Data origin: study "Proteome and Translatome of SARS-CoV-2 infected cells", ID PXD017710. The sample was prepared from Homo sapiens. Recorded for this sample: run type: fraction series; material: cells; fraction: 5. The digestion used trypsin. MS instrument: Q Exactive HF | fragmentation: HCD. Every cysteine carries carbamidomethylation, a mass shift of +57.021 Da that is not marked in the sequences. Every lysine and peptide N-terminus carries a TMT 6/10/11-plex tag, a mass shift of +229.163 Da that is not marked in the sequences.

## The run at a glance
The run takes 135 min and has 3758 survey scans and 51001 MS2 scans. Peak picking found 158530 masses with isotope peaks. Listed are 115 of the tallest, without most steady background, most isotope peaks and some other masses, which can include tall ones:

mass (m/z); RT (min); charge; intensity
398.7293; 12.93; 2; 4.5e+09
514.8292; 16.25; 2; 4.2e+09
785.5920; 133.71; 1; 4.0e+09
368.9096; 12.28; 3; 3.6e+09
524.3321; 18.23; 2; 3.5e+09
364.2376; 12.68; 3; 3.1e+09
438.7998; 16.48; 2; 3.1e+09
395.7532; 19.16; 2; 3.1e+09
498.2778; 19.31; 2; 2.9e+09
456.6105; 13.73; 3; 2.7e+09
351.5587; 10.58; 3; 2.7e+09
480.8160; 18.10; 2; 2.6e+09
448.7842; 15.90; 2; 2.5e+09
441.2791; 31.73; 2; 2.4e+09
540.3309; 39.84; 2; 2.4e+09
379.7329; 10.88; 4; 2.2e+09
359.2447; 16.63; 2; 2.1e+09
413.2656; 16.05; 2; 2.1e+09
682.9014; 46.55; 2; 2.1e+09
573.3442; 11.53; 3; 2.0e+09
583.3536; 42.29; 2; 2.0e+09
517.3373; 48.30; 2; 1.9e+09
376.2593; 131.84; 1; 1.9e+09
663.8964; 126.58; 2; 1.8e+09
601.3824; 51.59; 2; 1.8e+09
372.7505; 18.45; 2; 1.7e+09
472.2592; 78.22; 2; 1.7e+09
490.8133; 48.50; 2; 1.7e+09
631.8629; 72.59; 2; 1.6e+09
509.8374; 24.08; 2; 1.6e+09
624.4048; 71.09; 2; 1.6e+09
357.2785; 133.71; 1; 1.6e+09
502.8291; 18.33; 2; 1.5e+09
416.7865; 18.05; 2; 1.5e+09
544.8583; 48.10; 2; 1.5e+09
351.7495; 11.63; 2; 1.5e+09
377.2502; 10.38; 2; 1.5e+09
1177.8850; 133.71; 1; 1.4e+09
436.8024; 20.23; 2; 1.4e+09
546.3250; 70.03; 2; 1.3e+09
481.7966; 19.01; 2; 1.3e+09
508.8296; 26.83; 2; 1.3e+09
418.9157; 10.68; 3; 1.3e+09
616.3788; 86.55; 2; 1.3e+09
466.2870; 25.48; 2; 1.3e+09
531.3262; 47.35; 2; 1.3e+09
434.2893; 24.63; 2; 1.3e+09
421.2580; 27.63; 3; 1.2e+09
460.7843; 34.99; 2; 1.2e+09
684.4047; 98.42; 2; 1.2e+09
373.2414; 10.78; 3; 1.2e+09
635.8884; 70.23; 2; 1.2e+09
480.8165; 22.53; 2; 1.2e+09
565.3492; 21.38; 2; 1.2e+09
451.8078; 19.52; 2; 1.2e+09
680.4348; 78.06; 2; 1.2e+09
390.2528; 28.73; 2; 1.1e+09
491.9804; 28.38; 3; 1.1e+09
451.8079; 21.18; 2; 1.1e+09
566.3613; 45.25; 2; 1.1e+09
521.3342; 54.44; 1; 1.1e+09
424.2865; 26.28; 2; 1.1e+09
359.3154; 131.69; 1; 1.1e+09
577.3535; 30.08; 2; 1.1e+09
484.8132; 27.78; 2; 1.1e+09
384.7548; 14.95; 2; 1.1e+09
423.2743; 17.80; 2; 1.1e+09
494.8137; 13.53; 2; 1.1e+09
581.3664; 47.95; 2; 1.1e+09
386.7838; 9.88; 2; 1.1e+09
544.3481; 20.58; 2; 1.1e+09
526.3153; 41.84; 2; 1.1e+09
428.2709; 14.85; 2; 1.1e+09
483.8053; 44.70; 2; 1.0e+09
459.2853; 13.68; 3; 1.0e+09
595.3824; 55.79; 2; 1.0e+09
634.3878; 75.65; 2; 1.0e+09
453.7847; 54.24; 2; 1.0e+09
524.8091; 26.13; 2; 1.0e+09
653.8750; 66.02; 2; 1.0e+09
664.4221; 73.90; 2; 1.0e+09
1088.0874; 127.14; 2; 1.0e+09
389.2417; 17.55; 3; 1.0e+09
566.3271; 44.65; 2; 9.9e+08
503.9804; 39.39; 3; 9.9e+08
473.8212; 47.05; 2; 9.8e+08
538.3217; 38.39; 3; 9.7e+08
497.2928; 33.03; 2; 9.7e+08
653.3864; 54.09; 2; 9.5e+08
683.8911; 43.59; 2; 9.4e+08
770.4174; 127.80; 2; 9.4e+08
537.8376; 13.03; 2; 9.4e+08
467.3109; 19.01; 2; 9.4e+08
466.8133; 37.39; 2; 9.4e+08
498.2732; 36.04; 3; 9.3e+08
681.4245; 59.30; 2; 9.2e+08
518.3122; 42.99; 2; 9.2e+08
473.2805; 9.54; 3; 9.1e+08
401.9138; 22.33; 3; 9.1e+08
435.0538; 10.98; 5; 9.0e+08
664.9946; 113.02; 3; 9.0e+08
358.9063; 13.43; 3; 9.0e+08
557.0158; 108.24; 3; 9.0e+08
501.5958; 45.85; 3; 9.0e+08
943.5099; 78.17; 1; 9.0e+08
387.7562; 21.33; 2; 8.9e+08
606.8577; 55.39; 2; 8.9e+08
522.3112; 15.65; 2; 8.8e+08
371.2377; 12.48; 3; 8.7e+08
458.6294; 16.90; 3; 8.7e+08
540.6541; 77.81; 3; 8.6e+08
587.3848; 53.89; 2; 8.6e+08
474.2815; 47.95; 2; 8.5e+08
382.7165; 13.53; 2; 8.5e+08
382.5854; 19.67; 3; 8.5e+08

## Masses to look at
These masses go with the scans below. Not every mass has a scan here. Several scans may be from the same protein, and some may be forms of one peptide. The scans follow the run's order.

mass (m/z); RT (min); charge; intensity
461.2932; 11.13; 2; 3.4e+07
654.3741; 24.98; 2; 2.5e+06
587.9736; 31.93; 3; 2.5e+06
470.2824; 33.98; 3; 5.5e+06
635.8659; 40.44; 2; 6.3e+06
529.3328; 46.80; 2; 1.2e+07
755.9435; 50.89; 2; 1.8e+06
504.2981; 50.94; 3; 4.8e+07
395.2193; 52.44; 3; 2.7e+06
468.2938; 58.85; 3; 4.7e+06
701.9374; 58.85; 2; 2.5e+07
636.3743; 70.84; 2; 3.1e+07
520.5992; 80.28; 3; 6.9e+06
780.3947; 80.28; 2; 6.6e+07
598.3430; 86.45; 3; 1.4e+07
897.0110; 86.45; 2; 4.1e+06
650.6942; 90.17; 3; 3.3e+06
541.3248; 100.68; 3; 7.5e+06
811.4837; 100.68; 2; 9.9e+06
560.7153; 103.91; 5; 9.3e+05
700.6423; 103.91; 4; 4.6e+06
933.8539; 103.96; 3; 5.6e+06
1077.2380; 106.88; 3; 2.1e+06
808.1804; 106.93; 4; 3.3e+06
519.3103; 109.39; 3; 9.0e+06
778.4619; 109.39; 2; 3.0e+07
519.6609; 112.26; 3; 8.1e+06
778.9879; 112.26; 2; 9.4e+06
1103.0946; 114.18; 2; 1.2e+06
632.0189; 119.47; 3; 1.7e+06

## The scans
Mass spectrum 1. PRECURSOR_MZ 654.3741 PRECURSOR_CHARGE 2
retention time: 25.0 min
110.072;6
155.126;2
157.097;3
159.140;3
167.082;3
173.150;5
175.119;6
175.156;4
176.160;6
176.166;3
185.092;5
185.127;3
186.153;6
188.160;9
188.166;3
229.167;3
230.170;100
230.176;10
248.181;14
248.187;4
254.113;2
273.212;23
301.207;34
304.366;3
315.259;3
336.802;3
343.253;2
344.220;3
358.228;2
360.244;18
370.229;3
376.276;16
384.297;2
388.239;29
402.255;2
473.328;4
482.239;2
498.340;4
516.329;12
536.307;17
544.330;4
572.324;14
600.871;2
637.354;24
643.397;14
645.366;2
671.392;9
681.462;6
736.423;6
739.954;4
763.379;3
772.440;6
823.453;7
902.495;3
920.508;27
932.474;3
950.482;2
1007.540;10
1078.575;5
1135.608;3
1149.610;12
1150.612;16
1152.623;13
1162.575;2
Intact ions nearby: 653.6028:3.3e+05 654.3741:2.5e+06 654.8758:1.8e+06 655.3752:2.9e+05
Suggested sequence: ASPSVTCK [secure]
Source protein: Zinc finger protein 609 (ZNF609, O15014)
Peaks accounted for: 376.28 -> y1; 536.31 -> y2; 637.35 -> y3; 736.42 -> y4; 823.45 -> y5; 920.51 -> y6; 1007.54 -> y7; 301.21 -> b1; 388.24 -> b2; 572.32 -> b4; 671.39 -> b5; 772.44 -> b6; 932.47 -> b7; 902.50 -> y6-18; 370.23 -> b2-18; 273.21 -> a1; 360.24 -> a2; 544.33 -> a4; 643.40 -> a5; 645.37 -> prec-18^2; 157.10 -> internal SP-28; 167.08 -> internal SP-18; 185.09 -> internal SP; 230.17 -> intact tag

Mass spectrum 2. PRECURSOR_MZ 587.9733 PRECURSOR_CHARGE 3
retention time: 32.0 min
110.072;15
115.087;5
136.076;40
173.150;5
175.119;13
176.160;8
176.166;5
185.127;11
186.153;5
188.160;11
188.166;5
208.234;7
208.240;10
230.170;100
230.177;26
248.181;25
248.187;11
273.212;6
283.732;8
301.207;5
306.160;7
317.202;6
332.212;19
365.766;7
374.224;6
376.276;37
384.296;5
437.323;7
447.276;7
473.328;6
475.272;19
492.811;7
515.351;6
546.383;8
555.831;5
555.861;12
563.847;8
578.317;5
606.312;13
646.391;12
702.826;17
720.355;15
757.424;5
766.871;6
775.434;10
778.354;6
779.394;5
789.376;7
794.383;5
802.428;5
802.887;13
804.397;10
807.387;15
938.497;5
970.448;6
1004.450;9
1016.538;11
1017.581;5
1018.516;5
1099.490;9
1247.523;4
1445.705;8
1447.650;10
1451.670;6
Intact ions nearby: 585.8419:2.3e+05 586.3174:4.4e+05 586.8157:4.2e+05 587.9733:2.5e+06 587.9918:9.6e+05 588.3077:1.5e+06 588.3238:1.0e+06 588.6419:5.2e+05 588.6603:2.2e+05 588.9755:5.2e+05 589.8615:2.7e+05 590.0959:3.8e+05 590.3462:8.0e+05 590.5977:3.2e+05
Suggested sequence: SGTMNSYEMRK [secure]
Source protein: Calpain-2 catalytic subunit (CAPN2, P17655)
Peaks accounted for: 376.28 -> y1; 332.21 -> y3^2; 1445.71 -> y10; 317.20 -> b1; 374.22 -> b2; 475.27 -> b3; 606.31 -> b4; 720.36 -> b5; 807.39 -> b6; 970.45 -> b7; 1099.49 -> b8; 515.35 -> y2-17; 646.39 -> y3-17; 775.43 -> y4-17; 938.50 -> y5-17; 789.38 -> b6-18; 447.28 -> a3; 578.32 -> a4; 779.39 -> a6; 136.08 -> imm(Y); 230.17 -> intact tag

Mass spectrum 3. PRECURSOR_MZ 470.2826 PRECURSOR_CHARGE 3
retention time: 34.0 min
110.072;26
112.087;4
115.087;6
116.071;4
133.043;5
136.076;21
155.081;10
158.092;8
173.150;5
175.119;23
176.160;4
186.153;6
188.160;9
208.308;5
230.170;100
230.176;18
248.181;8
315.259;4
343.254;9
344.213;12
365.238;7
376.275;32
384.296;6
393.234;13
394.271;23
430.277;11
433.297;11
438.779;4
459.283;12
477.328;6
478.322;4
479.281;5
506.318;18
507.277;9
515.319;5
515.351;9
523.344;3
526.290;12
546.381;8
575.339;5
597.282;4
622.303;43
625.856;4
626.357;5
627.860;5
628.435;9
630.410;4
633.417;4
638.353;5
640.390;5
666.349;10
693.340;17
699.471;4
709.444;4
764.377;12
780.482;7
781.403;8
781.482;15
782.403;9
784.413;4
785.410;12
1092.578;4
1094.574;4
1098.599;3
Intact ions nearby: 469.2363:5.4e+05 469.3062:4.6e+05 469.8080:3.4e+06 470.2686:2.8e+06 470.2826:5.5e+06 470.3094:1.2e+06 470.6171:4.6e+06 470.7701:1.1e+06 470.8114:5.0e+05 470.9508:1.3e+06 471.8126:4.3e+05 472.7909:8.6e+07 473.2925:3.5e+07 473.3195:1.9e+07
Suggested sequence: NYDAALRK [secure]
Source protein: U3 small nucleolar RNA-associated protein 4 homolog (UTP4, Q969X6)
Peaks accounted for: 376.28 -> y1; 394.27 -> y5^2; 344.21 -> b1; 507.28 -> b2; 622.30 -> b3; 693.34 -> b4; 764.38 -> b5; 515.35 -> y2-17; 628.44 -> y3-17; 699.47 -> y4-17; 479.28 -> a2; 112.09 -> imm(R-17); 136.08 -> imm(Y); 230.17 -> intact tag

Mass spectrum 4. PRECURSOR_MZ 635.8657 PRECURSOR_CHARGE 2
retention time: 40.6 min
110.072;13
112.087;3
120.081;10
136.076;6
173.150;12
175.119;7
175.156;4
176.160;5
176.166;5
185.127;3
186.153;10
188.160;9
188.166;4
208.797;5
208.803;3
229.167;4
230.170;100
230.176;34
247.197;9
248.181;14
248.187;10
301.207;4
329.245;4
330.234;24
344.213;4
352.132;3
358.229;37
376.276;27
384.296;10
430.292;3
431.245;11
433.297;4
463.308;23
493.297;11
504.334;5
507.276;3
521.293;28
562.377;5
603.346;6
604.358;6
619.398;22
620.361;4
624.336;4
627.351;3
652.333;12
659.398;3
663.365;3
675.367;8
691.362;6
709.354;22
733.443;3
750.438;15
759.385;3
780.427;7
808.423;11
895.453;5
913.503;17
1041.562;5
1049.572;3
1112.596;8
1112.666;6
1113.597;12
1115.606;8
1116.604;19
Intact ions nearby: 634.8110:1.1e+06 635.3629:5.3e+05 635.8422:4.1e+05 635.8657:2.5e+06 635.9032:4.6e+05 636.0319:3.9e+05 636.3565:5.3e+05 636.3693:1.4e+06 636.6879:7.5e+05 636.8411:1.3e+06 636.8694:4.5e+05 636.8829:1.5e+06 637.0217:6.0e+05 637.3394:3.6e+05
Suggested sequence: QYMGVSK [secure]
Source protein: U3 small nucleolar RNA-associated protein 4 homolog (UTP4, Q969X6)
Peaks accounted for: 376.28 -> y1; 463.31 -> y2; 562.38 -> y3; 619.40 -> y4; 750.44 -> y5; 913.50 -> y6; 358.23 -> b1; 521.29 -> b2; 652.33 -> b3; 709.35 -> b4; 808.42 -> b5; 895.45 -> b6; 330.23 -> a1; 493.30 -> a2; 624.34 -> a3; 780.43 -> a5; 627.35 -> prec-17^2; 352.13 -> internal YMG; 136.08 -> imm(Y); 230.17 -> intact tag

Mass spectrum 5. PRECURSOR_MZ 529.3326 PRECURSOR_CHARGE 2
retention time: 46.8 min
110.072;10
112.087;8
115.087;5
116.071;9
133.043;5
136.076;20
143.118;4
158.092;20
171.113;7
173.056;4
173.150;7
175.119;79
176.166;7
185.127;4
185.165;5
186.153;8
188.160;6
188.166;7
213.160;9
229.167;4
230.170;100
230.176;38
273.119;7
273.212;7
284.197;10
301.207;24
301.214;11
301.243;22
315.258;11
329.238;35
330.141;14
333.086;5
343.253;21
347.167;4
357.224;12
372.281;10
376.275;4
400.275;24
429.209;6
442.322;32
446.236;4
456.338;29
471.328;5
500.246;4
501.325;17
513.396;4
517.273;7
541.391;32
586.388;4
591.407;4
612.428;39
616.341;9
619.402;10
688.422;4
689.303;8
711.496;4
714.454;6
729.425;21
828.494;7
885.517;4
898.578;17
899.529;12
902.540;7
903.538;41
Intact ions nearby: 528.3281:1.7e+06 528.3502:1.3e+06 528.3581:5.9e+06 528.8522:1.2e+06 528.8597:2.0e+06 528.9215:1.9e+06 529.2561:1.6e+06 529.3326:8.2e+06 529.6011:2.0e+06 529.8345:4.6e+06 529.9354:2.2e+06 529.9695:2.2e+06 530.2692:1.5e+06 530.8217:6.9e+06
Suggested sequence: VIVAVGDR [secure]
Source protein: Nuclear pore membrane glycoprotein 210 (NUP210, Q8TEM1)
Peaks accounted for: 175.12 -> y1; 347.17 -> y3; 446.24 -> y4; 517.27 -> y5; 616.34 -> y6; 729.43 -> y7; 329.24 -> b1; 442.32 -> b2; 541.39 -> b3; 612.43 -> b4; 711.50 -> b5; 158.09 -> y1-17; 273.12 -> y2-17; 330.14 -> y3-17; 429.21 -> y4-17; 500.25 -> y5-17; 301.24 -> a1; 513.40 -> a3; 284.20 -> internal IVA; 112.09 -> imm(R-17); 230.17 -> intact tag

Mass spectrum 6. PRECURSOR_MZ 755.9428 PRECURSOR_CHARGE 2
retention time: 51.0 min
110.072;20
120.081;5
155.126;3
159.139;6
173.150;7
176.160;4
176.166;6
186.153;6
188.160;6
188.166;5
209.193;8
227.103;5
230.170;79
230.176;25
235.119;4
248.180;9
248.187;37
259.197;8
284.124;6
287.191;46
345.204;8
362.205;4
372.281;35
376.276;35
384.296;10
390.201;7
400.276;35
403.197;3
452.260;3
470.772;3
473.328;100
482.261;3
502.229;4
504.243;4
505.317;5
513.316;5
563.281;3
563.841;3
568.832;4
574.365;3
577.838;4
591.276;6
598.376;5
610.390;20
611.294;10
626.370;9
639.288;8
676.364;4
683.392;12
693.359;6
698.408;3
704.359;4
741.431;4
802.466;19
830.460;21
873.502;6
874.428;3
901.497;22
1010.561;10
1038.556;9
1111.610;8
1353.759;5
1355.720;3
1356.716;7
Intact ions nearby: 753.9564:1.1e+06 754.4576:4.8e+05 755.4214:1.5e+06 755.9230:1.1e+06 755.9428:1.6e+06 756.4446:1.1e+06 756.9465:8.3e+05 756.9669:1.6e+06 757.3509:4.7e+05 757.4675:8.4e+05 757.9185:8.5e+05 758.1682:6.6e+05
Suggested sequence: GLPEGFAHPK [secure]
Source protein: Sulfide:quinone oxidoreductase, mitochondrial (SQOR, Q9Y6N5)
Peaks accounted for: 376.28 -> y1; 473.33 -> y2; 610.39 -> y3; 1111.61 -> y8; 287.19 -> b1; 400.28 -> b2; 626.37 -> b4; 683.39 -> b5; 830.46 -> b6; 901.50 -> b7; 1038.56 -> b8; 259.20 -> a1; 372.28 -> a2; 598.38 -> a4; 802.47 -> a6; 873.50 -> a7; 1010.56 -> a8; 227.10 -> internal PE; 235.12 -> internal HP; 284.12 -> internal PEG; 502.23 -> internal PEGFA; 639.29 -> internal PEGFAH; 110.07 -> imm(H); 120.08 -> imm(F); 230.17 -> intact tag

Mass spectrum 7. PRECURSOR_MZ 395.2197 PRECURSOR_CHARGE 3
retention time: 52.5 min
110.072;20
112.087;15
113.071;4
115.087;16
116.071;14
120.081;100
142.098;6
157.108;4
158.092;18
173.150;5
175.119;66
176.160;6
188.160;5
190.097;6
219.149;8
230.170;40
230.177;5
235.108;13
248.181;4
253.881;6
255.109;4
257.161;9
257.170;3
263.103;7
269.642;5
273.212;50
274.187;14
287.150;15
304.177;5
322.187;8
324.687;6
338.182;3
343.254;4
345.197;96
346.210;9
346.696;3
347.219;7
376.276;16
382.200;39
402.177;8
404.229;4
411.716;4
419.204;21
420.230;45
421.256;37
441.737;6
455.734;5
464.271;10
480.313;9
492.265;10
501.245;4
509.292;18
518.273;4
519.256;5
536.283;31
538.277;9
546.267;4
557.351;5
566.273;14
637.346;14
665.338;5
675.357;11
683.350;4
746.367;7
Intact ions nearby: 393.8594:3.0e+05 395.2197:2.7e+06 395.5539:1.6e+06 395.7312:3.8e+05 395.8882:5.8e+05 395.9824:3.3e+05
Suggested sequence: DFRDFVR [secure]
Source protein: Inactive C-alpha-formylglycine-generating enzyme 2 (SUMF2, Q8NBJ7)
Peaks accounted for: 175.12 -> y1; 274.19 -> y2; 421.26 -> y3; 536.28 -> y4; 346.70 -> y5^2; 420.23 -> y6^2; 345.20 -> b1; 492.27 -> b2; 324.69 -> b3^2; 382.20 -> b4^2; 455.73 -> b5^2; 157.11 -> y1-18; 158.09 -> y1-17; 257.16 -> y2-17; 404.23 -> y3-17; 518.27 -> y4-18; 519.26 -> y4-17; 675.36 -> y5-17; 338.18 -> y5-17^2; 411.72 -> y6-17^2; 746.37 -> b4-17; 464.27 -> a2; 235.11 -> internal DF-28; 263.10 -> internal DF; 304.18 -> internal FR; 419.20 -> internal FRD; 566.27 -> internal FRDF; 112.09 -> imm(R-17); 120.08 -> imm(F); 230.17 -> intact tag

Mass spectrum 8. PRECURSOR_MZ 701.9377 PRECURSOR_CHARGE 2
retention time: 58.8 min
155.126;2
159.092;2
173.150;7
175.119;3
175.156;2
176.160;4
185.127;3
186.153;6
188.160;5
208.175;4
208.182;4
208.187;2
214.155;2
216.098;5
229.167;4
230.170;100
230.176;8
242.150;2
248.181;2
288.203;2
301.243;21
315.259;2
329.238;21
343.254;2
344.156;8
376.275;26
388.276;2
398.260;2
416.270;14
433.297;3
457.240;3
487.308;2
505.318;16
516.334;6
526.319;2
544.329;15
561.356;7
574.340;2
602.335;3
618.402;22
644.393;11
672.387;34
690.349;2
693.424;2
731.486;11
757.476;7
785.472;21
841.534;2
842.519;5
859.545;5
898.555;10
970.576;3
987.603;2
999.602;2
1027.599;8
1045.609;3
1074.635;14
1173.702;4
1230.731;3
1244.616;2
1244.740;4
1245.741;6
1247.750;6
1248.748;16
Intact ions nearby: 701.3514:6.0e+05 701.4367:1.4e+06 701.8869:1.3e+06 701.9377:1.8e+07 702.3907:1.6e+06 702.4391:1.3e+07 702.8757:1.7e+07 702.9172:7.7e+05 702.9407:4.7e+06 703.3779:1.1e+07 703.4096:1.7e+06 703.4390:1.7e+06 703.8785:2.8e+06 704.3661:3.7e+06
Suggested sequence: VSQQILEK [secure]
Source protein: Complex I assembly factor ACAD9, mitochondrial (ACAD9, Q9H845)
Peaks accounted for: 376.28 -> y1; 505.32 -> y2; 618.40 -> y3; 731.49 -> y4; 859.55 -> y5; 987.60 -> y6; 1074.64 -> y7; 329.24 -> b1; 416.27 -> b2; 544.33 -> b3; 672.39 -> b4; 785.47 -> b5; 898.56 -> b6; 1027.60 -> b7; 487.31 -> y2-18; 841.53 -> y5-18; 842.52 -> y5-17; 970.58 -> y6-17; 398.26 -> b2-18; 526.32 -> b3-18; 301.24 -> a1; 388.28 -> a2; 516.33 -> a3; 644.39 -> a4; 757.48 -> a5; 999.60 -> a7; 693.42 -> prec-17^2; 214.16 -> internal QI-28; 216.10 -> internal SQ; 242.15 -> internal QI; 344.16 -> internal SQQ; 457.24 -> internal SQQI; 230.17 -> intact tag

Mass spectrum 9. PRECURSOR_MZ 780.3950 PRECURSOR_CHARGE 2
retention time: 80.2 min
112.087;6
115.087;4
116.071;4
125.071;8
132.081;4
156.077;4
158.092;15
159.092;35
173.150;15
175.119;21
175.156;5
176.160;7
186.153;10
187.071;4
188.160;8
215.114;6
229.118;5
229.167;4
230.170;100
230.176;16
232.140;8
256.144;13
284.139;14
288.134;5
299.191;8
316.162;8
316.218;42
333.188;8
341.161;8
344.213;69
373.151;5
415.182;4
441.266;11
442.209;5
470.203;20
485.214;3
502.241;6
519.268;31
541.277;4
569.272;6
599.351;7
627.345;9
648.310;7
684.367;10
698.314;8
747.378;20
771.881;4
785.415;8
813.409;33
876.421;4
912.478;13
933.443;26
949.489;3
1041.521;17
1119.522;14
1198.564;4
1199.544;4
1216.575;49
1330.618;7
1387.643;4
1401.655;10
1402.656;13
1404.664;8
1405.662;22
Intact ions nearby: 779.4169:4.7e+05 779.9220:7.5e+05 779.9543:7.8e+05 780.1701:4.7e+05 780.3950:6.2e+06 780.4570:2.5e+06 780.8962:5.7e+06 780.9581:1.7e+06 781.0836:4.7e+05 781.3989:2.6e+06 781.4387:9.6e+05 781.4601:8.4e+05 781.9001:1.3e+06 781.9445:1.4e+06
Suggested sequence: NPWGEVEWTGR [secure]
Source protein: Calpain-2 catalytic subunit (CAPN2, P17655)
Peaks accounted for: 175.12 -> y1; 232.14 -> y2; 333.19 -> y3; 519.27 -> y4; 648.31 -> y5; 747.38 -> y6; 876.42 -> y7; 933.44 -> y8; 1119.52 -> y9; 1216.58 -> y10; 344.21 -> b1; 441.27 -> b2; 627.35 -> b3; 684.37 -> b4; 813.41 -> b5; 912.48 -> b6; 1041.52 -> b7; 158.09 -> y1-17; 215.11 -> y2-17; 316.16 -> y3-17; 502.24 -> y4-17; 1198.56 -> y10-18; 1199.54 -> y10-17; 316.22 -> a1; 599.35 -> a3; 785.42 -> a5; 771.88 -> prec-17^2; 187.07 -> internal GE; 229.12 -> internal EV; 256.14 -> internal PW-28; 284.14 -> internal PW; 288.13 -> internal WT; 341.16 -> internal PWG; 373.15 -> internal WGE; 415.18 -> internal GEVE; 470.20 -> internal PWGE; 569.27 -> internal PWGEV; 698.31 -> internal PWGEVE; 112.09 -> imm(R-17); 159.09 -> imm(W); 230.17 -> intact tag

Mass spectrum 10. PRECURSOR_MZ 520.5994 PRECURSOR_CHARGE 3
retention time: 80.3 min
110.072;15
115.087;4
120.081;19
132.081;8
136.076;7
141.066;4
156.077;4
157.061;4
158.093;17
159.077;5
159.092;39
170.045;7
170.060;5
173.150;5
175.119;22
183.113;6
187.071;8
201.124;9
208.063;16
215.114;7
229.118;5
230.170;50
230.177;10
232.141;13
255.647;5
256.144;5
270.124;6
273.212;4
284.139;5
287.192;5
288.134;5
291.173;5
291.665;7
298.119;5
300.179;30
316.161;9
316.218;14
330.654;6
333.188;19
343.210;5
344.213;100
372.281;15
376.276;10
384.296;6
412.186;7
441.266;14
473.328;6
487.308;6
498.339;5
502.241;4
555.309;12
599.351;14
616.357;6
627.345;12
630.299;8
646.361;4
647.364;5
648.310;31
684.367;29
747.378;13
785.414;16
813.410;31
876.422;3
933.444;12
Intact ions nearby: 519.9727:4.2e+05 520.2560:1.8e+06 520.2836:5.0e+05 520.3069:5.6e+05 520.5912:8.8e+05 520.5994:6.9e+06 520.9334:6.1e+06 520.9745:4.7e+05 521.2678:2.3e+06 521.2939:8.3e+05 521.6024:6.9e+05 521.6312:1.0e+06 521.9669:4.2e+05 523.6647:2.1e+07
Same neutral mass as scan 9, at another charge and at about the same time. Recurring here: scan 9's b5, y1, y2, y3, y5, y6, y7 and y8.
Suggested sequence: NPWGEVEWTGR [secure]
Source protein: Calpain-2 catalytic subunit (CAPN2, P17655)
Peaks accounted for: 175.12 -> y1; 232.14 -> y2; 333.19 -> y3; 648.31 -> y5; 747.38 -> y6; 876.42 -> y7; 933.44 -> y8; 344.21 -> b1; 441.27 -> b2; 627.35 -> b3; 684.37 -> b4; 813.41 -> b5; 158.09 -> y1-17; 215.11 -> y2-17; 316.16 -> y3-17; 502.24 -> y4-17; 630.30 -> y5-18; 316.22 -> a1; 599.35 -> a3; 785.41 -> a5; 141.07 -> internal TG-18; 159.08 -> internal TG; 187.07 -> internal GE; 201.12 -> internal EV-28; 229.12 -> internal EV; 256.14 -> internal PW-28; 270.12 -> internal WT-18; 284.14 -> internal PW; 288.13 -> internal WT; 159.09 -> imm(W); 230.17 -> intact tag

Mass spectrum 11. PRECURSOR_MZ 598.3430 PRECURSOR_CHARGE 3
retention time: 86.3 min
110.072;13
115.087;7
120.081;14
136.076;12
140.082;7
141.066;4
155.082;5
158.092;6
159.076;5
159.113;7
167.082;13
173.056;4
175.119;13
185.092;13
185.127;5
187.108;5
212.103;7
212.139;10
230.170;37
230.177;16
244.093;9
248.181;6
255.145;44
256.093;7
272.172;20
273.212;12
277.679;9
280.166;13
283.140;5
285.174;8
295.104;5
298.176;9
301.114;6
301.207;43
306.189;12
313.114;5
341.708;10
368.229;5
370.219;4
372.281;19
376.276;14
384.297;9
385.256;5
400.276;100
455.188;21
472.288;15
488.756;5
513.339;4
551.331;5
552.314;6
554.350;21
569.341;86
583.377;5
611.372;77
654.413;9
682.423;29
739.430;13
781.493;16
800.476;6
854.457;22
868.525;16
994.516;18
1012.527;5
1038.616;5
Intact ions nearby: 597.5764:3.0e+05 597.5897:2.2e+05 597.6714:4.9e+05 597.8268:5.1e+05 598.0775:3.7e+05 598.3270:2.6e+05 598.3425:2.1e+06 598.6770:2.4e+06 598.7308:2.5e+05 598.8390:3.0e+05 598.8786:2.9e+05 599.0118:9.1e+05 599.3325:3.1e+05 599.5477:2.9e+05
Suggested sequence: AVPGGAGDASVLPSLPR [secure]
Source protein: Regulator of microtubule dynamics protein 3 (RMDN3, Q96TC7)
Peaks accounted for: 175.12 -> y1; 272.17 -> y2; 385.26 -> y3; 472.29 -> y4; 569.34 -> y5; 285.17 -> y5^2; 682.42 -> y6; 781.49 -> y7; 868.53 -> y8; 301.21 -> b1; 400.28 -> b2; 554.35 -> b4; 611.37 -> b5; 739.43 -> b7; 854.46 -> b8; 1012.53 -> b10; 158.09 -> y1-17; 255.15 -> y2-17; 368.23 -> y3-17; 551.33 -> y5-18; 552.31 -> y5-17; 994.52 -> b10-18; 273.21 -> a1; 372.28 -> a2; 583.38 -> a5; 141.07 -> internal AS-18; 155.08 -> internal PG; 159.08 -> internal AS; 159.11 -> internal SV-28; 167.08 -> internal PS-18; 173.06 -> internal GD; 185.09 -> internal PS; 187.11 -> internal SV; 212.10 -> internal PGG; 244.09 -> internal AGD; 280.17 -> internal LPS-18; 283.14 -> internal PGGA; 298.18 -> internal LPS; 301.11 -> internal GAGD; 455.19 -> internal PGGAGD; 230.17 -> intact tag

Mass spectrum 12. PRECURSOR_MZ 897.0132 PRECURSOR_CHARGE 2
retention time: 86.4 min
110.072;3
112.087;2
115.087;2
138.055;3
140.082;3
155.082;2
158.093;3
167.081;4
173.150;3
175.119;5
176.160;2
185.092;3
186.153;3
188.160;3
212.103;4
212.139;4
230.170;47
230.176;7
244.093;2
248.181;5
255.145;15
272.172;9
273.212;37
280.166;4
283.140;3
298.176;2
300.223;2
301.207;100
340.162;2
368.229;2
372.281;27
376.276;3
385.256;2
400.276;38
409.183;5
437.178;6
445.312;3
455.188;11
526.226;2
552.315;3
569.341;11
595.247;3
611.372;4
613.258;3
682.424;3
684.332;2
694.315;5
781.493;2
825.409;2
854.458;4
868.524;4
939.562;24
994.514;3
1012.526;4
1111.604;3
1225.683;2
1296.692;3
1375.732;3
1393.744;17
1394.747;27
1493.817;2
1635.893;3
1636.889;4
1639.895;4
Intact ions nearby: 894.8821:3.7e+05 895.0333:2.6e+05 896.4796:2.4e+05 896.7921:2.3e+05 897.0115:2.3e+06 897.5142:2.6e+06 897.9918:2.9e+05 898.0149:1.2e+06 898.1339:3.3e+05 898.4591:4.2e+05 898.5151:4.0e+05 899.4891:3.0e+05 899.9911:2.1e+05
The same neutral mass as scan 11, at another charge and at about the same time. Shared peaks include that scan's b10, y1, y2, y3, y5, y6, y7 and y8.
Suggested sequence: AVPGGAGDASVLPSLPR [secure]
Source protein: Regulator of microtubule dynamics protein 3 (RMDN3, Q96TC7)
Peaks accounted for: 175.12 -> y1; 272.17 -> y2; 385.26 -> y3; 569.34 -> y5; 682.42 -> y6; 781.49 -> y7; 868.52 -> y8; 939.56 -> y9; 1296.69 -> y14; 1393.74 -> y15; 301.21 -> b1; 400.28 -> b2; 611.37 -> b5; 854.46 -> b8; 1012.53 -> b10; 1111.60 -> b11; 158.09 -> y1-17; 255.15 -> y2-17; 368.23 -> y3-17; 552.32 -> y5-17; 1375.73 -> y15-18; 994.51 -> b10-18; 273.21 -> a1; 372.28 -> a2; 155.08 -> internal PG; 167.08 -> internal PS-18; 185.09 -> internal PS; 212.10 -> internal PGG; 244.09 -> internal AGD; 280.17 -> internal LPS-18; 283.14 -> internal PGGA; 298.18 -> internal LPS; 340.16 -> internal PGGAG; 455.19 -> internal PGGAGD; 112.09 -> imm(R-17); 230.17 -> intact tag; 1394.75 -> y15 iso1

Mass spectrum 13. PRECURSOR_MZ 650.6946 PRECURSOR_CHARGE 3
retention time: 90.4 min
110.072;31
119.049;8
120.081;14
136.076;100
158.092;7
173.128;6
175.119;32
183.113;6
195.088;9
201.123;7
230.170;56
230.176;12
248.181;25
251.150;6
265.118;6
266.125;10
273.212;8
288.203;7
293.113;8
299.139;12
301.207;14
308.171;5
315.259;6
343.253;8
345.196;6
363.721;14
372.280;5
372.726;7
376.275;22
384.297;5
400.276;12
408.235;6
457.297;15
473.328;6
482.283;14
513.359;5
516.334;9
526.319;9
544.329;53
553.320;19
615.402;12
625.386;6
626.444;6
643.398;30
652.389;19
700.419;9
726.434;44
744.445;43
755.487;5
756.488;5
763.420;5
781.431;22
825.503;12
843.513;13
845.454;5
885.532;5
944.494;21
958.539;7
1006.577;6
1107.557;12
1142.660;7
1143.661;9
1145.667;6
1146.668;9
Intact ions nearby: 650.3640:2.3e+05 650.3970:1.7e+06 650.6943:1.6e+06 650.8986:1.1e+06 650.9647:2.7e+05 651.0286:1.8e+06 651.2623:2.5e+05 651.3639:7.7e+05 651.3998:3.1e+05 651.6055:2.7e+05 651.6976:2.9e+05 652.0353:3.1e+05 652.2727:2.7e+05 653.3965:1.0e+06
Suggested sequence: AVGSVTVYYEVAGHLR [secure]
Source protein: Nuclear pore membrane glycoprotein 210 (NUP210, Q8TEM1)
Peaks accounted for: 175.12 -> y1; 288.20 -> y2; 482.28 -> y4; 553.32 -> y5; 652.39 -> y6; 781.43 -> y7; 944.49 -> y8; 1107.56 -> y9; 301.21 -> b1; 400.28 -> b2; 457.30 -> b3; 544.33 -> b4; 643.40 -> b5; 744.45 -> b6; 843.51 -> b7; 1006.58 -> b8; 158.09 -> y1-17; 408.24 -> y3-17; 763.42 -> y7-18; 526.32 -> b4-18; 625.39 -> b5-18; 726.43 -> b6-18; 825.50 -> b7-18; 273.21 -> a1; 372.28 -> a2; 516.33 -> a4; 615.40 -> a5; 173.13 -> internal VT-28; 183.11 -> internal VT-18; 195.09 -> internal GH; 201.12 -> internal VT; 251.15 -> internal HL; 265.12 -> internal YE-28; 266.13 -> internal AGH; 293.11 -> internal YE; 308.17 -> internal GHL; 110.07 -> imm(H); 136.08 -> imm(Y); 230.17 -> intact tag

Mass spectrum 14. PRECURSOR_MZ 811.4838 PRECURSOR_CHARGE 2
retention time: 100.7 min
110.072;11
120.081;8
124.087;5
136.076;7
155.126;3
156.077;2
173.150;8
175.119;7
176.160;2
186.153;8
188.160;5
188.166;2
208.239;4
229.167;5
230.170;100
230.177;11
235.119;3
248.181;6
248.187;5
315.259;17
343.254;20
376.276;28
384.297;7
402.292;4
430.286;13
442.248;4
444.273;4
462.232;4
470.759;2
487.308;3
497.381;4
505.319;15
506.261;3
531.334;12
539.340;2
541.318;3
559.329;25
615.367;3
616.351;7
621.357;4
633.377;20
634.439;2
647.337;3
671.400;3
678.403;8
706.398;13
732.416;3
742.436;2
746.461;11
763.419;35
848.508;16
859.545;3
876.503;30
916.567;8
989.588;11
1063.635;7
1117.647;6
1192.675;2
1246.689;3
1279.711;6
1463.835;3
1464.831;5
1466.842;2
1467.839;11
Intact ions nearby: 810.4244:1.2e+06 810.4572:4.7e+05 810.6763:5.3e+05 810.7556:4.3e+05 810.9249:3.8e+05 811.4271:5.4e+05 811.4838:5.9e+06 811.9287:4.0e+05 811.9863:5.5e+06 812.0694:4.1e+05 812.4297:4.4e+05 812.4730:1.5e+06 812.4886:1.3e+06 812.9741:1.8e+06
Suggested sequence: LSEFGLIQEK [secure]
Source protein: Complex I assembly factor ACAD9, mitochondrial (ACAD9, Q9H845)
Peaks accounted for: 376.28 -> y1; 505.32 -> y2; 633.38 -> y3; 746.46 -> y4; 859.55 -> y5; 916.57 -> y6; 1063.64 -> y7; 1192.68 -> y8; 1279.71 -> y9; 343.25 -> b1; 430.29 -> b2; 559.33 -> b3; 706.40 -> b4; 763.42 -> b5; 876.50 -> b6; 989.59 -> b7; 1117.65 -> b8; 1246.69 -> b9; 487.31 -> y2-18; 615.37 -> y3-18; 616.35 -> y3-17; 541.32 -> b3-18; 315.26 -> a1; 402.29 -> a2; 531.33 -> a3; 678.40 -> a4; 848.51 -> a6; 120.08 -> imm(F); 230.17 -> intact tag

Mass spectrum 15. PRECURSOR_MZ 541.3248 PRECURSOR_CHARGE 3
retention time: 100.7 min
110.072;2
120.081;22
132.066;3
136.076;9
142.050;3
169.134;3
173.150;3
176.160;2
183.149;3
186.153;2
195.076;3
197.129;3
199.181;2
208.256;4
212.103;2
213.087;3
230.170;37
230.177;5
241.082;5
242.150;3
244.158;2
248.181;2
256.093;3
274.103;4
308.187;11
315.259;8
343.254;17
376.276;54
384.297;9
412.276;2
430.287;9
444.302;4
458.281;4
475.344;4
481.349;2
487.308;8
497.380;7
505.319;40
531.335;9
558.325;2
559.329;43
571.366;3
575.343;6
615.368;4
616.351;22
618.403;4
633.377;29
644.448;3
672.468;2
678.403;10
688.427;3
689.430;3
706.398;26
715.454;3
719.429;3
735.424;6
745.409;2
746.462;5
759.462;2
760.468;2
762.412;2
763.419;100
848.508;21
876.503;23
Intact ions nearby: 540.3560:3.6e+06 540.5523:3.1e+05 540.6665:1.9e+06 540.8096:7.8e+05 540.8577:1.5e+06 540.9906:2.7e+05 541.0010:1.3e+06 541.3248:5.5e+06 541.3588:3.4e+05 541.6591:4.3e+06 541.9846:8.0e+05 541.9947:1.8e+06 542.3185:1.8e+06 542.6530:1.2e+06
Same neutral mass as scan 14, at another charge and at about the same time. Recurring here: scan 14's b3, b4, b5, b6, y1, y2, y3 and y4.
Suggested sequence: LSEFGLIQEK [secure]
Source protein: Complex I assembly factor ACAD9, mitochondrial (ACAD9, Q9H845)
Peaks accounted for: 376.28 -> y1; 505.32 -> y2; 633.38 -> y3; 746.46 -> y4; 343.25 -> b1; 430.29 -> b2; 559.33 -> b3; 706.40 -> b4; 763.42 -> b5; 876.50 -> b6; 487.31 -> y2-18; 244.16 -> y2-18^2; 615.37 -> y3-18; 616.35 -> y3-17; 308.19 -> y3-18^2; 412.28 -> b2-18; 745.41 -> b5-18; 315.26 -> a1; 531.34 -> a3; 678.40 -> a4; 735.42 -> a5; 848.51 -> a6; 242.15 -> internal IQ; 120.08 -> imm(F); 230.17 -> intact tag

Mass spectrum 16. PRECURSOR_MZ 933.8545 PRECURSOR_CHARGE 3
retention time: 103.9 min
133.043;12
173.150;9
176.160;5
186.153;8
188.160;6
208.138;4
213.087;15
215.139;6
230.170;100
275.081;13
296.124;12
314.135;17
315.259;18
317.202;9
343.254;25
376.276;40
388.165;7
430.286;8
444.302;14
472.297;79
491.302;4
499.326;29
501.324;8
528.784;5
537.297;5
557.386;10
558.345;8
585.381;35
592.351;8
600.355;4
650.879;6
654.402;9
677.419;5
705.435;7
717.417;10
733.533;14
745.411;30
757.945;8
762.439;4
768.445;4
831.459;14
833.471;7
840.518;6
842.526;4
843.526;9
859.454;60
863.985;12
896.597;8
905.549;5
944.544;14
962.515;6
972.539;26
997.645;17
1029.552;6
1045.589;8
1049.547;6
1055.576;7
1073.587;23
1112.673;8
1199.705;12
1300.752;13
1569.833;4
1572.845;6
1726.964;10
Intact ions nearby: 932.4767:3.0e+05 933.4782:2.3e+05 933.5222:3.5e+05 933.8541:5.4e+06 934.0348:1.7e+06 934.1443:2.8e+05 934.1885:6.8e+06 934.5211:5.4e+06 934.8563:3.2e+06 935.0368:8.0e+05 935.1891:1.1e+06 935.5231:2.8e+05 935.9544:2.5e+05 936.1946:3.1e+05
Suggested sequence: LEICNLTPDTLTSDTYKK [secure]
Source protein: Calpain-2 catalytic subunit (CAPN2, P17655)
Peaks accounted for: 376.28 -> y1; 733.53 -> y2; 896.60 -> y3; 997.65 -> y4; 499.33 -> y4^2; 1112.67 -> y5; 1199.71 -> y6; 600.36 -> y6^2; 1300.75 -> y7; 650.88 -> y7^2; 757.95 -> y9^2; 1726.96 -> y11; 863.99 -> y11^2; 343.25 -> b1; 472.30 -> b2; 585.38 -> b3; 745.41 -> b4; 859.45 -> b5; 972.54 -> b6; 1073.59 -> b7; 1055.58 -> b7-18; 315.26 -> a1; 444.30 -> a2; 557.39 -> a3; 717.42 -> a4; 831.46 -> a5; 944.54 -> a6; 1045.59 -> a7; 213.09 -> internal PD; 215.14 -> internal LT; 275.08 -> internal CN; 296.12 -> internal TPD-18; 314.14 -> internal TPD; 388.17 -> internal ICN; 133.04 -> imm(C(cam)); 230.17 -> intact tag

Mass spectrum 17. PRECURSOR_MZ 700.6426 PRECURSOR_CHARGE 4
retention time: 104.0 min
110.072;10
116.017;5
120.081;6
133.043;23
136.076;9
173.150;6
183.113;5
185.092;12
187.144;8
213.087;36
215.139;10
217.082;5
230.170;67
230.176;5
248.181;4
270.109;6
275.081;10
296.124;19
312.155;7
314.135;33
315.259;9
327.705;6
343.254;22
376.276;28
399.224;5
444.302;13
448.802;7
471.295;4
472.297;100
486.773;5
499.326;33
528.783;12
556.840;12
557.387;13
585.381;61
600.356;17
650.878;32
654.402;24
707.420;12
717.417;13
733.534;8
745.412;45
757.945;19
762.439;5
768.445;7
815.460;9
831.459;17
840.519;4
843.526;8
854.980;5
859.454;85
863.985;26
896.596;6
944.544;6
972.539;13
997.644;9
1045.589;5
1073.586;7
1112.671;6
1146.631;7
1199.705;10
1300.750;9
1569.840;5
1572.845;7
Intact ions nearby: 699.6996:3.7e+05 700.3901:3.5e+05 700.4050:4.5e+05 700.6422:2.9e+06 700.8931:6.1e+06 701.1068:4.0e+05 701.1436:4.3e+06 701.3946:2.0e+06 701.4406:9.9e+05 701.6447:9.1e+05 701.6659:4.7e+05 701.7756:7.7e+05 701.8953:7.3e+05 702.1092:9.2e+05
Same neutral mass as scan 16, at another charge and at about the same time. Shared peaks include that scan's y4^2, y5, y6, y6^2, y7, y7^2, y9^2 and y11^2.
Suggested sequence: LEICNLTPDTLTSDTYKK [secure]
Source protein: Calpain-2 catalytic subunit (CAPN2, P17655)
Peaks accounted for: 376.28 -> y1; 733.53 -> y2; 896.60 -> y3; 448.80 -> y3^2; 997.64 -> y4; 499.33 -> y4^2; 1112.67 -> y5; 556.84 -> y5^2; 1199.71 -> y6; 600.36 -> y6^2; 1300.75 -> y7; 650.88 -> y7^2; 707.42 -> y8^2; 757.95 -> y9^2; 815.46 -> y10^2; 863.99 -> y11^2; 343.25 -> b1; 472.30 -> b2; 585.38 -> b3; 745.41 -> b4; 859.45 -> b5; 972.54 -> b6; 1073.59 -> b7; 854.98 -> y11-18^2; 315.26 -> a1; 444.30 -> a2; 557.39 -> a3; 717.42 -> a4; 831.46 -> a5; 944.54 -> a6; 1045.59 -> a7; 185.09 -> internal PD-28; 187.14 -> internal LT-28; 213.09 -> internal PD; 215.14 -> internal LT; 217.08 -> internal DT; 275.08 -> internal CN; 296.12 -> internal TPD-18; 314.14 -> internal TPD; 133.04 -> imm(C(cam)); 136.08 -> imm(Y); 230.17 -> intact tag

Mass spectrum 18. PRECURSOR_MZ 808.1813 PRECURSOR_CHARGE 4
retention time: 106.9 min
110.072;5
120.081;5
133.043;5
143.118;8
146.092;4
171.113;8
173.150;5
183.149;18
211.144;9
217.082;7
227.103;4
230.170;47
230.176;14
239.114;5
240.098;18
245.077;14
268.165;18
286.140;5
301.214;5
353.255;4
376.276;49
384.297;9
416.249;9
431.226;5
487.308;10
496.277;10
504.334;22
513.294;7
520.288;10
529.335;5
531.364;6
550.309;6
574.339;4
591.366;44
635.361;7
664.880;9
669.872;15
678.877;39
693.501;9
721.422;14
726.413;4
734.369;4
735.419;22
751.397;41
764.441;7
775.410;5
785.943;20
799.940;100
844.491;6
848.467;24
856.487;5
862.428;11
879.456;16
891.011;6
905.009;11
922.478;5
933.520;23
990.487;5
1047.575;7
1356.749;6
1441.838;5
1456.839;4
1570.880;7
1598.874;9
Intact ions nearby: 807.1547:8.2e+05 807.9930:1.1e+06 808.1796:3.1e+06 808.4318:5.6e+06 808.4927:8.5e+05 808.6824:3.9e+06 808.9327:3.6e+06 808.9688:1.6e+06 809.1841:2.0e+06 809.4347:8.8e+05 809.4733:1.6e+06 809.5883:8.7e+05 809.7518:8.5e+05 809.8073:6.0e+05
Suggested sequence: WLSTRPEVASIEPLGLDEQQCSQK [secure]
Source protein: Nuclear pore membrane glycoprotein 210 (NUP210, Q8TEM1)
Peaks accounted for: 376.28 -> y1; 504.33 -> y2; 591.37 -> y3; 751.40 -> y4; 879.46 -> y5; 416.25 -> b1; 529.34 -> b2; 550.31 -> b7^2; 635.36 -> b9^2; 1356.75 -> b10; 678.88 -> b10^2; 735.42 -> b11^2; 1598.87 -> b12; 799.94 -> b12^2; 848.47 -> b13^2; 905.01 -> b14^2; 933.52 -> b15^2; 1047.58 -> b17^2; 487.31 -> y2-17; 574.34 -> y3-17; 734.37 -> y4-17; 862.43 -> y5-17; 431.23 -> y5-18^2; 990.49 -> y6-17; 856.49 -> b5-17; 669.87 -> b10-18^2; 726.41 -> b11-18^2; 1570.88 -> a12; 143.12 -> internal VA-28; 171.11 -> internal VA; 183.15 -> internal PL-28; 211.14 -> internal PL; 217.08 -> internal DE-28; 227.10 -> internal PE; 245.08 -> internal DE; 268.17 -> internal PLG; 286.14 -> internal GLD; 496.28 -> internal PLGLD; 133.04 -> imm(C(cam)); 230.17 -> intact tag

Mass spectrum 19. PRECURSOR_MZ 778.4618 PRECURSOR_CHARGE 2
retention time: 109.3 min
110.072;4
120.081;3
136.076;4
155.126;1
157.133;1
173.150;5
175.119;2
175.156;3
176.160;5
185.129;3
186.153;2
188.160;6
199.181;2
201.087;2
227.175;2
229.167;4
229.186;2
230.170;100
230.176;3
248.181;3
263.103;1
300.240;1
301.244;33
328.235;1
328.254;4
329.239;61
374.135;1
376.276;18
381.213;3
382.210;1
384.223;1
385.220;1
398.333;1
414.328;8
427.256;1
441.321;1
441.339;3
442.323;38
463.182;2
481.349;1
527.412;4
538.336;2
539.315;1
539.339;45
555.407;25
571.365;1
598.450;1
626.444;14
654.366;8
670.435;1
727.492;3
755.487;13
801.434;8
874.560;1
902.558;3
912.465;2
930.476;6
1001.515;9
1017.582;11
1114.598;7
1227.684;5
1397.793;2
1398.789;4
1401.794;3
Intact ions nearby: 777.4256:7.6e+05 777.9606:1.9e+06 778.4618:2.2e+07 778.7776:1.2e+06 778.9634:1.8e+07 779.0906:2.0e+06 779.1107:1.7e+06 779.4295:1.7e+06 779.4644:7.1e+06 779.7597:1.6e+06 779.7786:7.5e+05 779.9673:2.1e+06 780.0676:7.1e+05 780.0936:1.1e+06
Suggested sequence: VILAEFDYK [secure]
Source protein: Sulfide:quinone oxidoreductase, mitochondrial (SQOR, Q9Y6N5)
Peaks accounted for: 376.28 -> y1; 539.34 -> y2; 654.37 -> y3; 801.43 -> y4; 930.48 -> y5; 1001.52 -> y6; 1114.60 -> y7; 1227.68 -> y8; 329.24 -> b1; 442.32 -> b2; 555.41 -> b3; 626.44 -> b4; 755.49 -> b5; 902.56 -> b6; 1017.58 -> b7; 912.47 -> y5-18; 301.24 -> a1; 414.33 -> a2; 527.41 -> a3; 598.45 -> a4; 727.49 -> a5; 874.56 -> a6; 157.13 -> internal LA-28; 185.13 -> internal LA; 199.18 -> internal IL-28; 201.09 -> internal AE; 227.18 -> internal IL; 263.10 -> internal FD; 427.26 -> internal ILAE; 463.18 -> internal AEFD; 120.08 -> imm(F); 136.08 -> imm(Y); 230.17 -> intact tag

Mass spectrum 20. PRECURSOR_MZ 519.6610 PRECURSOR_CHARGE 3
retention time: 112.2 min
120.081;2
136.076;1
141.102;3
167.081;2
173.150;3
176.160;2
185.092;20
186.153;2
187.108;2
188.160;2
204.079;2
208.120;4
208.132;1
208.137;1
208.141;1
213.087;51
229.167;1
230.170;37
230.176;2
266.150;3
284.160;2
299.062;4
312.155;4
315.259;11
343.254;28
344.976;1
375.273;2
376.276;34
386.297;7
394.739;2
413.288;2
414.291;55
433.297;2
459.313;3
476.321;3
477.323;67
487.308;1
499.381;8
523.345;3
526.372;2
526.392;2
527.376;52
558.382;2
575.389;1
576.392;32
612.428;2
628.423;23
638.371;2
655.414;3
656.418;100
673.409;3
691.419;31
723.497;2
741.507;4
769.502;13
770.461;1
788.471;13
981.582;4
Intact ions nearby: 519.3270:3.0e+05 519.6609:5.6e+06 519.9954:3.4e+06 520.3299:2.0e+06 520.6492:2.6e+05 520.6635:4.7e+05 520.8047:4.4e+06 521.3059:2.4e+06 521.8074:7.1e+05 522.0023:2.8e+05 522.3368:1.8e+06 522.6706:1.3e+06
Suggested sequence: LALELPDVTK [secure]
Source protein: Regulator of microtubule dynamics protein 3 (RMDN3, Q96TC7)
Peaks accounted for: 376.28 -> y1; 477.32 -> y2; 576.39 -> y3; 691.42 -> y4; 788.47 -> y5; 394.74 -> y5^2; 343.25 -> b1; 414.29 -> b2; 527.38 -> b3; 656.42 -> b4; 769.50 -> b5; 981.58 -> b7; 459.31 -> y2-18; 558.38 -> y3-18; 673.41 -> y4-18; 770.46 -> y5-18; 315.26 -> a1; 386.30 -> a2; 499.38 -> a3; 628.42 -> a4; 741.51 -> a5; 185.09 -> internal PD-28; 213.09 -> internal PD; 312.16 -> internal PDV; 230.17 -> intact tag

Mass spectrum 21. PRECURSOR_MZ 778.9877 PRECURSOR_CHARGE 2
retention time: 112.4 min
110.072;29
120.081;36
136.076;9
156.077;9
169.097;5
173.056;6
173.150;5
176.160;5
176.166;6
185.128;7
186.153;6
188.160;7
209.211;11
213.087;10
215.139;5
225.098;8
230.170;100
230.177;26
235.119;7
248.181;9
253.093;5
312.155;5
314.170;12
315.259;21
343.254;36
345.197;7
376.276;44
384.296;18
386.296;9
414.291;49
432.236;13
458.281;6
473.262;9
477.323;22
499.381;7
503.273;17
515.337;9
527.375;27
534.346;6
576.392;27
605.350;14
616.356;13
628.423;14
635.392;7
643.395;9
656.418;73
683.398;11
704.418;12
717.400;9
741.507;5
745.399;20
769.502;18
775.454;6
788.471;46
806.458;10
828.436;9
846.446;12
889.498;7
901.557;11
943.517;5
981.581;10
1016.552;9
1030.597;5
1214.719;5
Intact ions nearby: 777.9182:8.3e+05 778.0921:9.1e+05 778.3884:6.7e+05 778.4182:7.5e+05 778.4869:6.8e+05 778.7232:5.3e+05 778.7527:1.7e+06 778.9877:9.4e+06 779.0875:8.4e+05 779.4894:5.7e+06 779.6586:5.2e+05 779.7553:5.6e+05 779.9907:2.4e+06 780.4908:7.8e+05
Same neutral mass as scan 20, in a different charge state and at about the same time. Shared peaks include that scan's b3, b4, b5, b7, y1, y2, y3 and y5.
Suggested sequence: LALELPDVTK [secure]
Source protein: Regulator of microtubule dynamics protein 3 (RMDN3, Q96TC7)
Peaks accounted for: 376.28 -> y1; 477.32 -> y2; 576.39 -> y3; 788.47 -> y5; 901.56 -> y6; 1030.60 -> y7; 1214.72 -> y9; 343.25 -> b1; 414.29 -> b2; 527.38 -> b3; 656.42 -> b4; 769.50 -> b5; 981.58 -> b7; 315.26 -> a1; 386.30 -> a2; 499.38 -> a3; 628.42 -> a4; 741.51 -> a5; 185.13 -> internal AL; 213.09 -> internal PD; 312.16 -> internal PDV; 314.17 -> internal ALE; 230.17 -> intact tag

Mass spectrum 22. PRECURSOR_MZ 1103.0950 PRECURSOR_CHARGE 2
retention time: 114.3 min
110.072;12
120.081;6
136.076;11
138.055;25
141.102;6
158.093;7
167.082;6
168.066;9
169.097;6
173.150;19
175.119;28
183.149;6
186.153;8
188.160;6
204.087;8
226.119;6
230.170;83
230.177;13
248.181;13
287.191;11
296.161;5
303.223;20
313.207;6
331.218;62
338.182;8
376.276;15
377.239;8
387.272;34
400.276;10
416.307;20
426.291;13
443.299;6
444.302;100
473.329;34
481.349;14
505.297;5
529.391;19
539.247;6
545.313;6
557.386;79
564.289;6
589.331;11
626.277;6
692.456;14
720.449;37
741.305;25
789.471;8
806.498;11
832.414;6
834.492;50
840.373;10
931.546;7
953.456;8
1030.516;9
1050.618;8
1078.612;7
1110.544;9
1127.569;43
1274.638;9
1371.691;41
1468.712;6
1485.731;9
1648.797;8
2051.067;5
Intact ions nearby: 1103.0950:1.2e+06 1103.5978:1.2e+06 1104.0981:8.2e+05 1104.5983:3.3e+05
Suggested sequence: TLLYNPFPPTNESDVIR [secure]
Source protein: U3 small nucleolar RNA-associated protein 4 homolog (UTP4, Q969X6)
Peaks accounted for: 175.12 -> y1; 387.27 -> y3; 589.33 -> y5; 832.41 -> y7; 1030.52 -> y9; 1127.57 -> y10; 564.29 -> y10^2; 1274.64 -> y11; 1371.69 -> y12; 1485.73 -> y13; 1648.80 -> y14; 331.22 -> b1; 444.30 -> b2; 557.39 -> b3; 720.45 -> b4; 834.49 -> b5; 931.55 -> b6; 1078.61 -> b7; 158.09 -> y1-17; 1110.54 -> y10-17; 1468.71 -> y13-17; 426.29 -> b2-18; 303.22 -> a1; 416.31 -> a2; 529.39 -> a3; 692.46 -> a4; 806.50 -> a5; 1050.62 -> a7; 296.16 -> internal PPT; 539.25 -> internal PPTNE; 626.28 -> internal PPTNES; 120.08 -> imm(F); 136.08 -> imm(Y); 230.17 -> intact tag

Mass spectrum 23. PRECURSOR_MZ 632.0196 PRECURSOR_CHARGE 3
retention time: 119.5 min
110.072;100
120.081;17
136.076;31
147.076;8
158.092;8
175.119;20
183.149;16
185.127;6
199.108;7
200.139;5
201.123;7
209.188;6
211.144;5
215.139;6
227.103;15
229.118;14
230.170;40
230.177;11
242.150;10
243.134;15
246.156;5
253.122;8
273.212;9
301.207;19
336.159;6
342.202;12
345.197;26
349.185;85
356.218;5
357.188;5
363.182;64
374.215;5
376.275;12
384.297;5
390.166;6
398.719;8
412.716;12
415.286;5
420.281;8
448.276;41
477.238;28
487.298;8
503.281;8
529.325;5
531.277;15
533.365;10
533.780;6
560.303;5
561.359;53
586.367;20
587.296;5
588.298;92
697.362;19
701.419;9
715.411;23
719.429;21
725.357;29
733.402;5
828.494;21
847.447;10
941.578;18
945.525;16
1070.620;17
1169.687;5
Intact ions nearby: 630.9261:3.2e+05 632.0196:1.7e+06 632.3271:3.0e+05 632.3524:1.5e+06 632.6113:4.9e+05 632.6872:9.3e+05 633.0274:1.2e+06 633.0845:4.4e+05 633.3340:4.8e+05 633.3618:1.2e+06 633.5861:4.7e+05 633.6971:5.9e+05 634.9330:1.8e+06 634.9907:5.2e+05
Suggested sequence: DWGHVELLEVLQAR [secure]
Source protein: DNA-directed RNA polymerase, mitochondrial (POLRMT, O00411)
Peaks accounted for: 175.12 -> y1; 246.16 -> y2; 374.22 -> y3; 487.30 -> y4; 586.37 -> y5; 715.41 -> y6; 828.49 -> y7; 941.58 -> y8; 1070.62 -> y9; 1169.69 -> y10; 345.20 -> b1; 531.28 -> b2; 588.30 -> b3; 725.36 -> b4; 363.18 -> b4^2; 412.72 -> b5^2; 477.24 -> b6^2; 533.78 -> b7^2; 158.09 -> y1-17; 357.19 -> y3-17; 503.28 -> a2; 560.30 -> a3; 697.36 -> a4; 201.12 -> internal VE-28; 215.14 -> internal EL-28; 229.12 -> internal VE; 242.15 -> internal LQ; 243.13 -> internal EL; 342.20 -> internal VEL; 356.22 -> internal ELL; 110.07 -> imm(H); 230.17 -> intact tag

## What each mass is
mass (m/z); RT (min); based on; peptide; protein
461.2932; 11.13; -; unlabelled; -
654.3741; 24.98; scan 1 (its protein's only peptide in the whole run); ASPSVTCK; ZNF609 (rests on one peptide)
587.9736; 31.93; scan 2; SGTMNSYEMRK; CAPN2
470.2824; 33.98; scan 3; NYDAALRK; UTP4
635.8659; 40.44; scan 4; QYMGVSK; UTP4
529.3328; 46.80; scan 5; VIVAVGDR; NUP210
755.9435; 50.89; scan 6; GLPEGFAHPK; SQOR
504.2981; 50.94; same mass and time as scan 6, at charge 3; GLPEGFAHPK; SQOR
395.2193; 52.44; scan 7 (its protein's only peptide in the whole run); DFRDFVR; SUMF2 (rests on one peptide)
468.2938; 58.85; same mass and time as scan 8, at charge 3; VSQQILEK; ACAD9
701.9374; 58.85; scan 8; VSQQILEK; ACAD9
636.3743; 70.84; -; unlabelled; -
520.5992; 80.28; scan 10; NPWGEVEWTGR; CAPN2
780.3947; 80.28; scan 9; NPWGEVEWTGR; CAPN2
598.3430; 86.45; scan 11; AVPGGAGDASVLPSLPR; RMDN3
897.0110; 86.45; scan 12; AVPGGAGDASVLPSLPR; RMDN3
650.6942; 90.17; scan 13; AVGSVTVYYEVAGHLR; NUP210
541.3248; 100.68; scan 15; LSEFGLIQEK; ACAD9
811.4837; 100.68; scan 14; LSEFGLIQEK; ACAD9
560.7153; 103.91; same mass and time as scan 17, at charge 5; LEICNLTPDTLTSDTYKK; CAPN2
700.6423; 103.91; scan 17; LEICNLTPDTLTSDTYKK; CAPN2
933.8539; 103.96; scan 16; LEICNLTPDTLTSDTYKK; CAPN2
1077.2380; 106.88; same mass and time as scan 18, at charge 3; WLSTRPEVASIEPLGLDEQQCSQK; NUP210
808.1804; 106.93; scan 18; WLSTRPEVASIEPLGLDEQQCSQK; NUP210
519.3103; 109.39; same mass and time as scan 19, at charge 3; VILAEFDYK; SQOR
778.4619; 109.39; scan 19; VILAEFDYK; SQOR
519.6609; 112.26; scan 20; LALELPDVTK; RMDN3
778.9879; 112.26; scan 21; LALELPDVTK; RMDN3
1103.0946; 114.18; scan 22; TLLYNPFPPTNESDVIR; UTP4
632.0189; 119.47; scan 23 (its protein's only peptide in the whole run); DWGHVELLEVLQAR; POLRMT (rests on one peptide)

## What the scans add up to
- Scans 2, 9, 10, 16 and 17: 3 peptides of Calpain-2 catalytic subunit (CAPN2, P17655). These scans cover residues 286-296, 338-355 and 619-629 of its 700 residues.
- Scans 3, 4 and 22: 3 peptides of U3 small nucleolar RNA-associated protein 4 homolog (UTP4, Q969X6). These scans cover residues 187-193, 322-329 and 618-634 of its 686 residues.
- Scans 5, 13 and 18: 3 peptides of Nuclear pore membrane glycoprotein 210 (NUP210, Q8TEM1). These scans cover residues 56-79, 1529-1544 and 1577-1584 of its 1887 residues.
- Scans 6 and 19: 2 peptides of Sulfide:quinone oxidoreductase, mitochondrial (SQOR, Q9Y6N5). These scans cover residues 156-165 and 388-396 of its 450 residues.
- Scans 8, 14 and 15: 2 peptides of Complex I assembly factor ACAD9, mitochondrial (ACAD9, Q9H845). These scans cover residues 336-345 and 601-608 of its 621 residues.
- Scans 11, 12, 20 and 21: 2 peptides of Regulator of microtubule dynamics protein 3 (RMDN3, Q96TC7). These scans cover residues 68-84 and 443-452 of its 470 residues.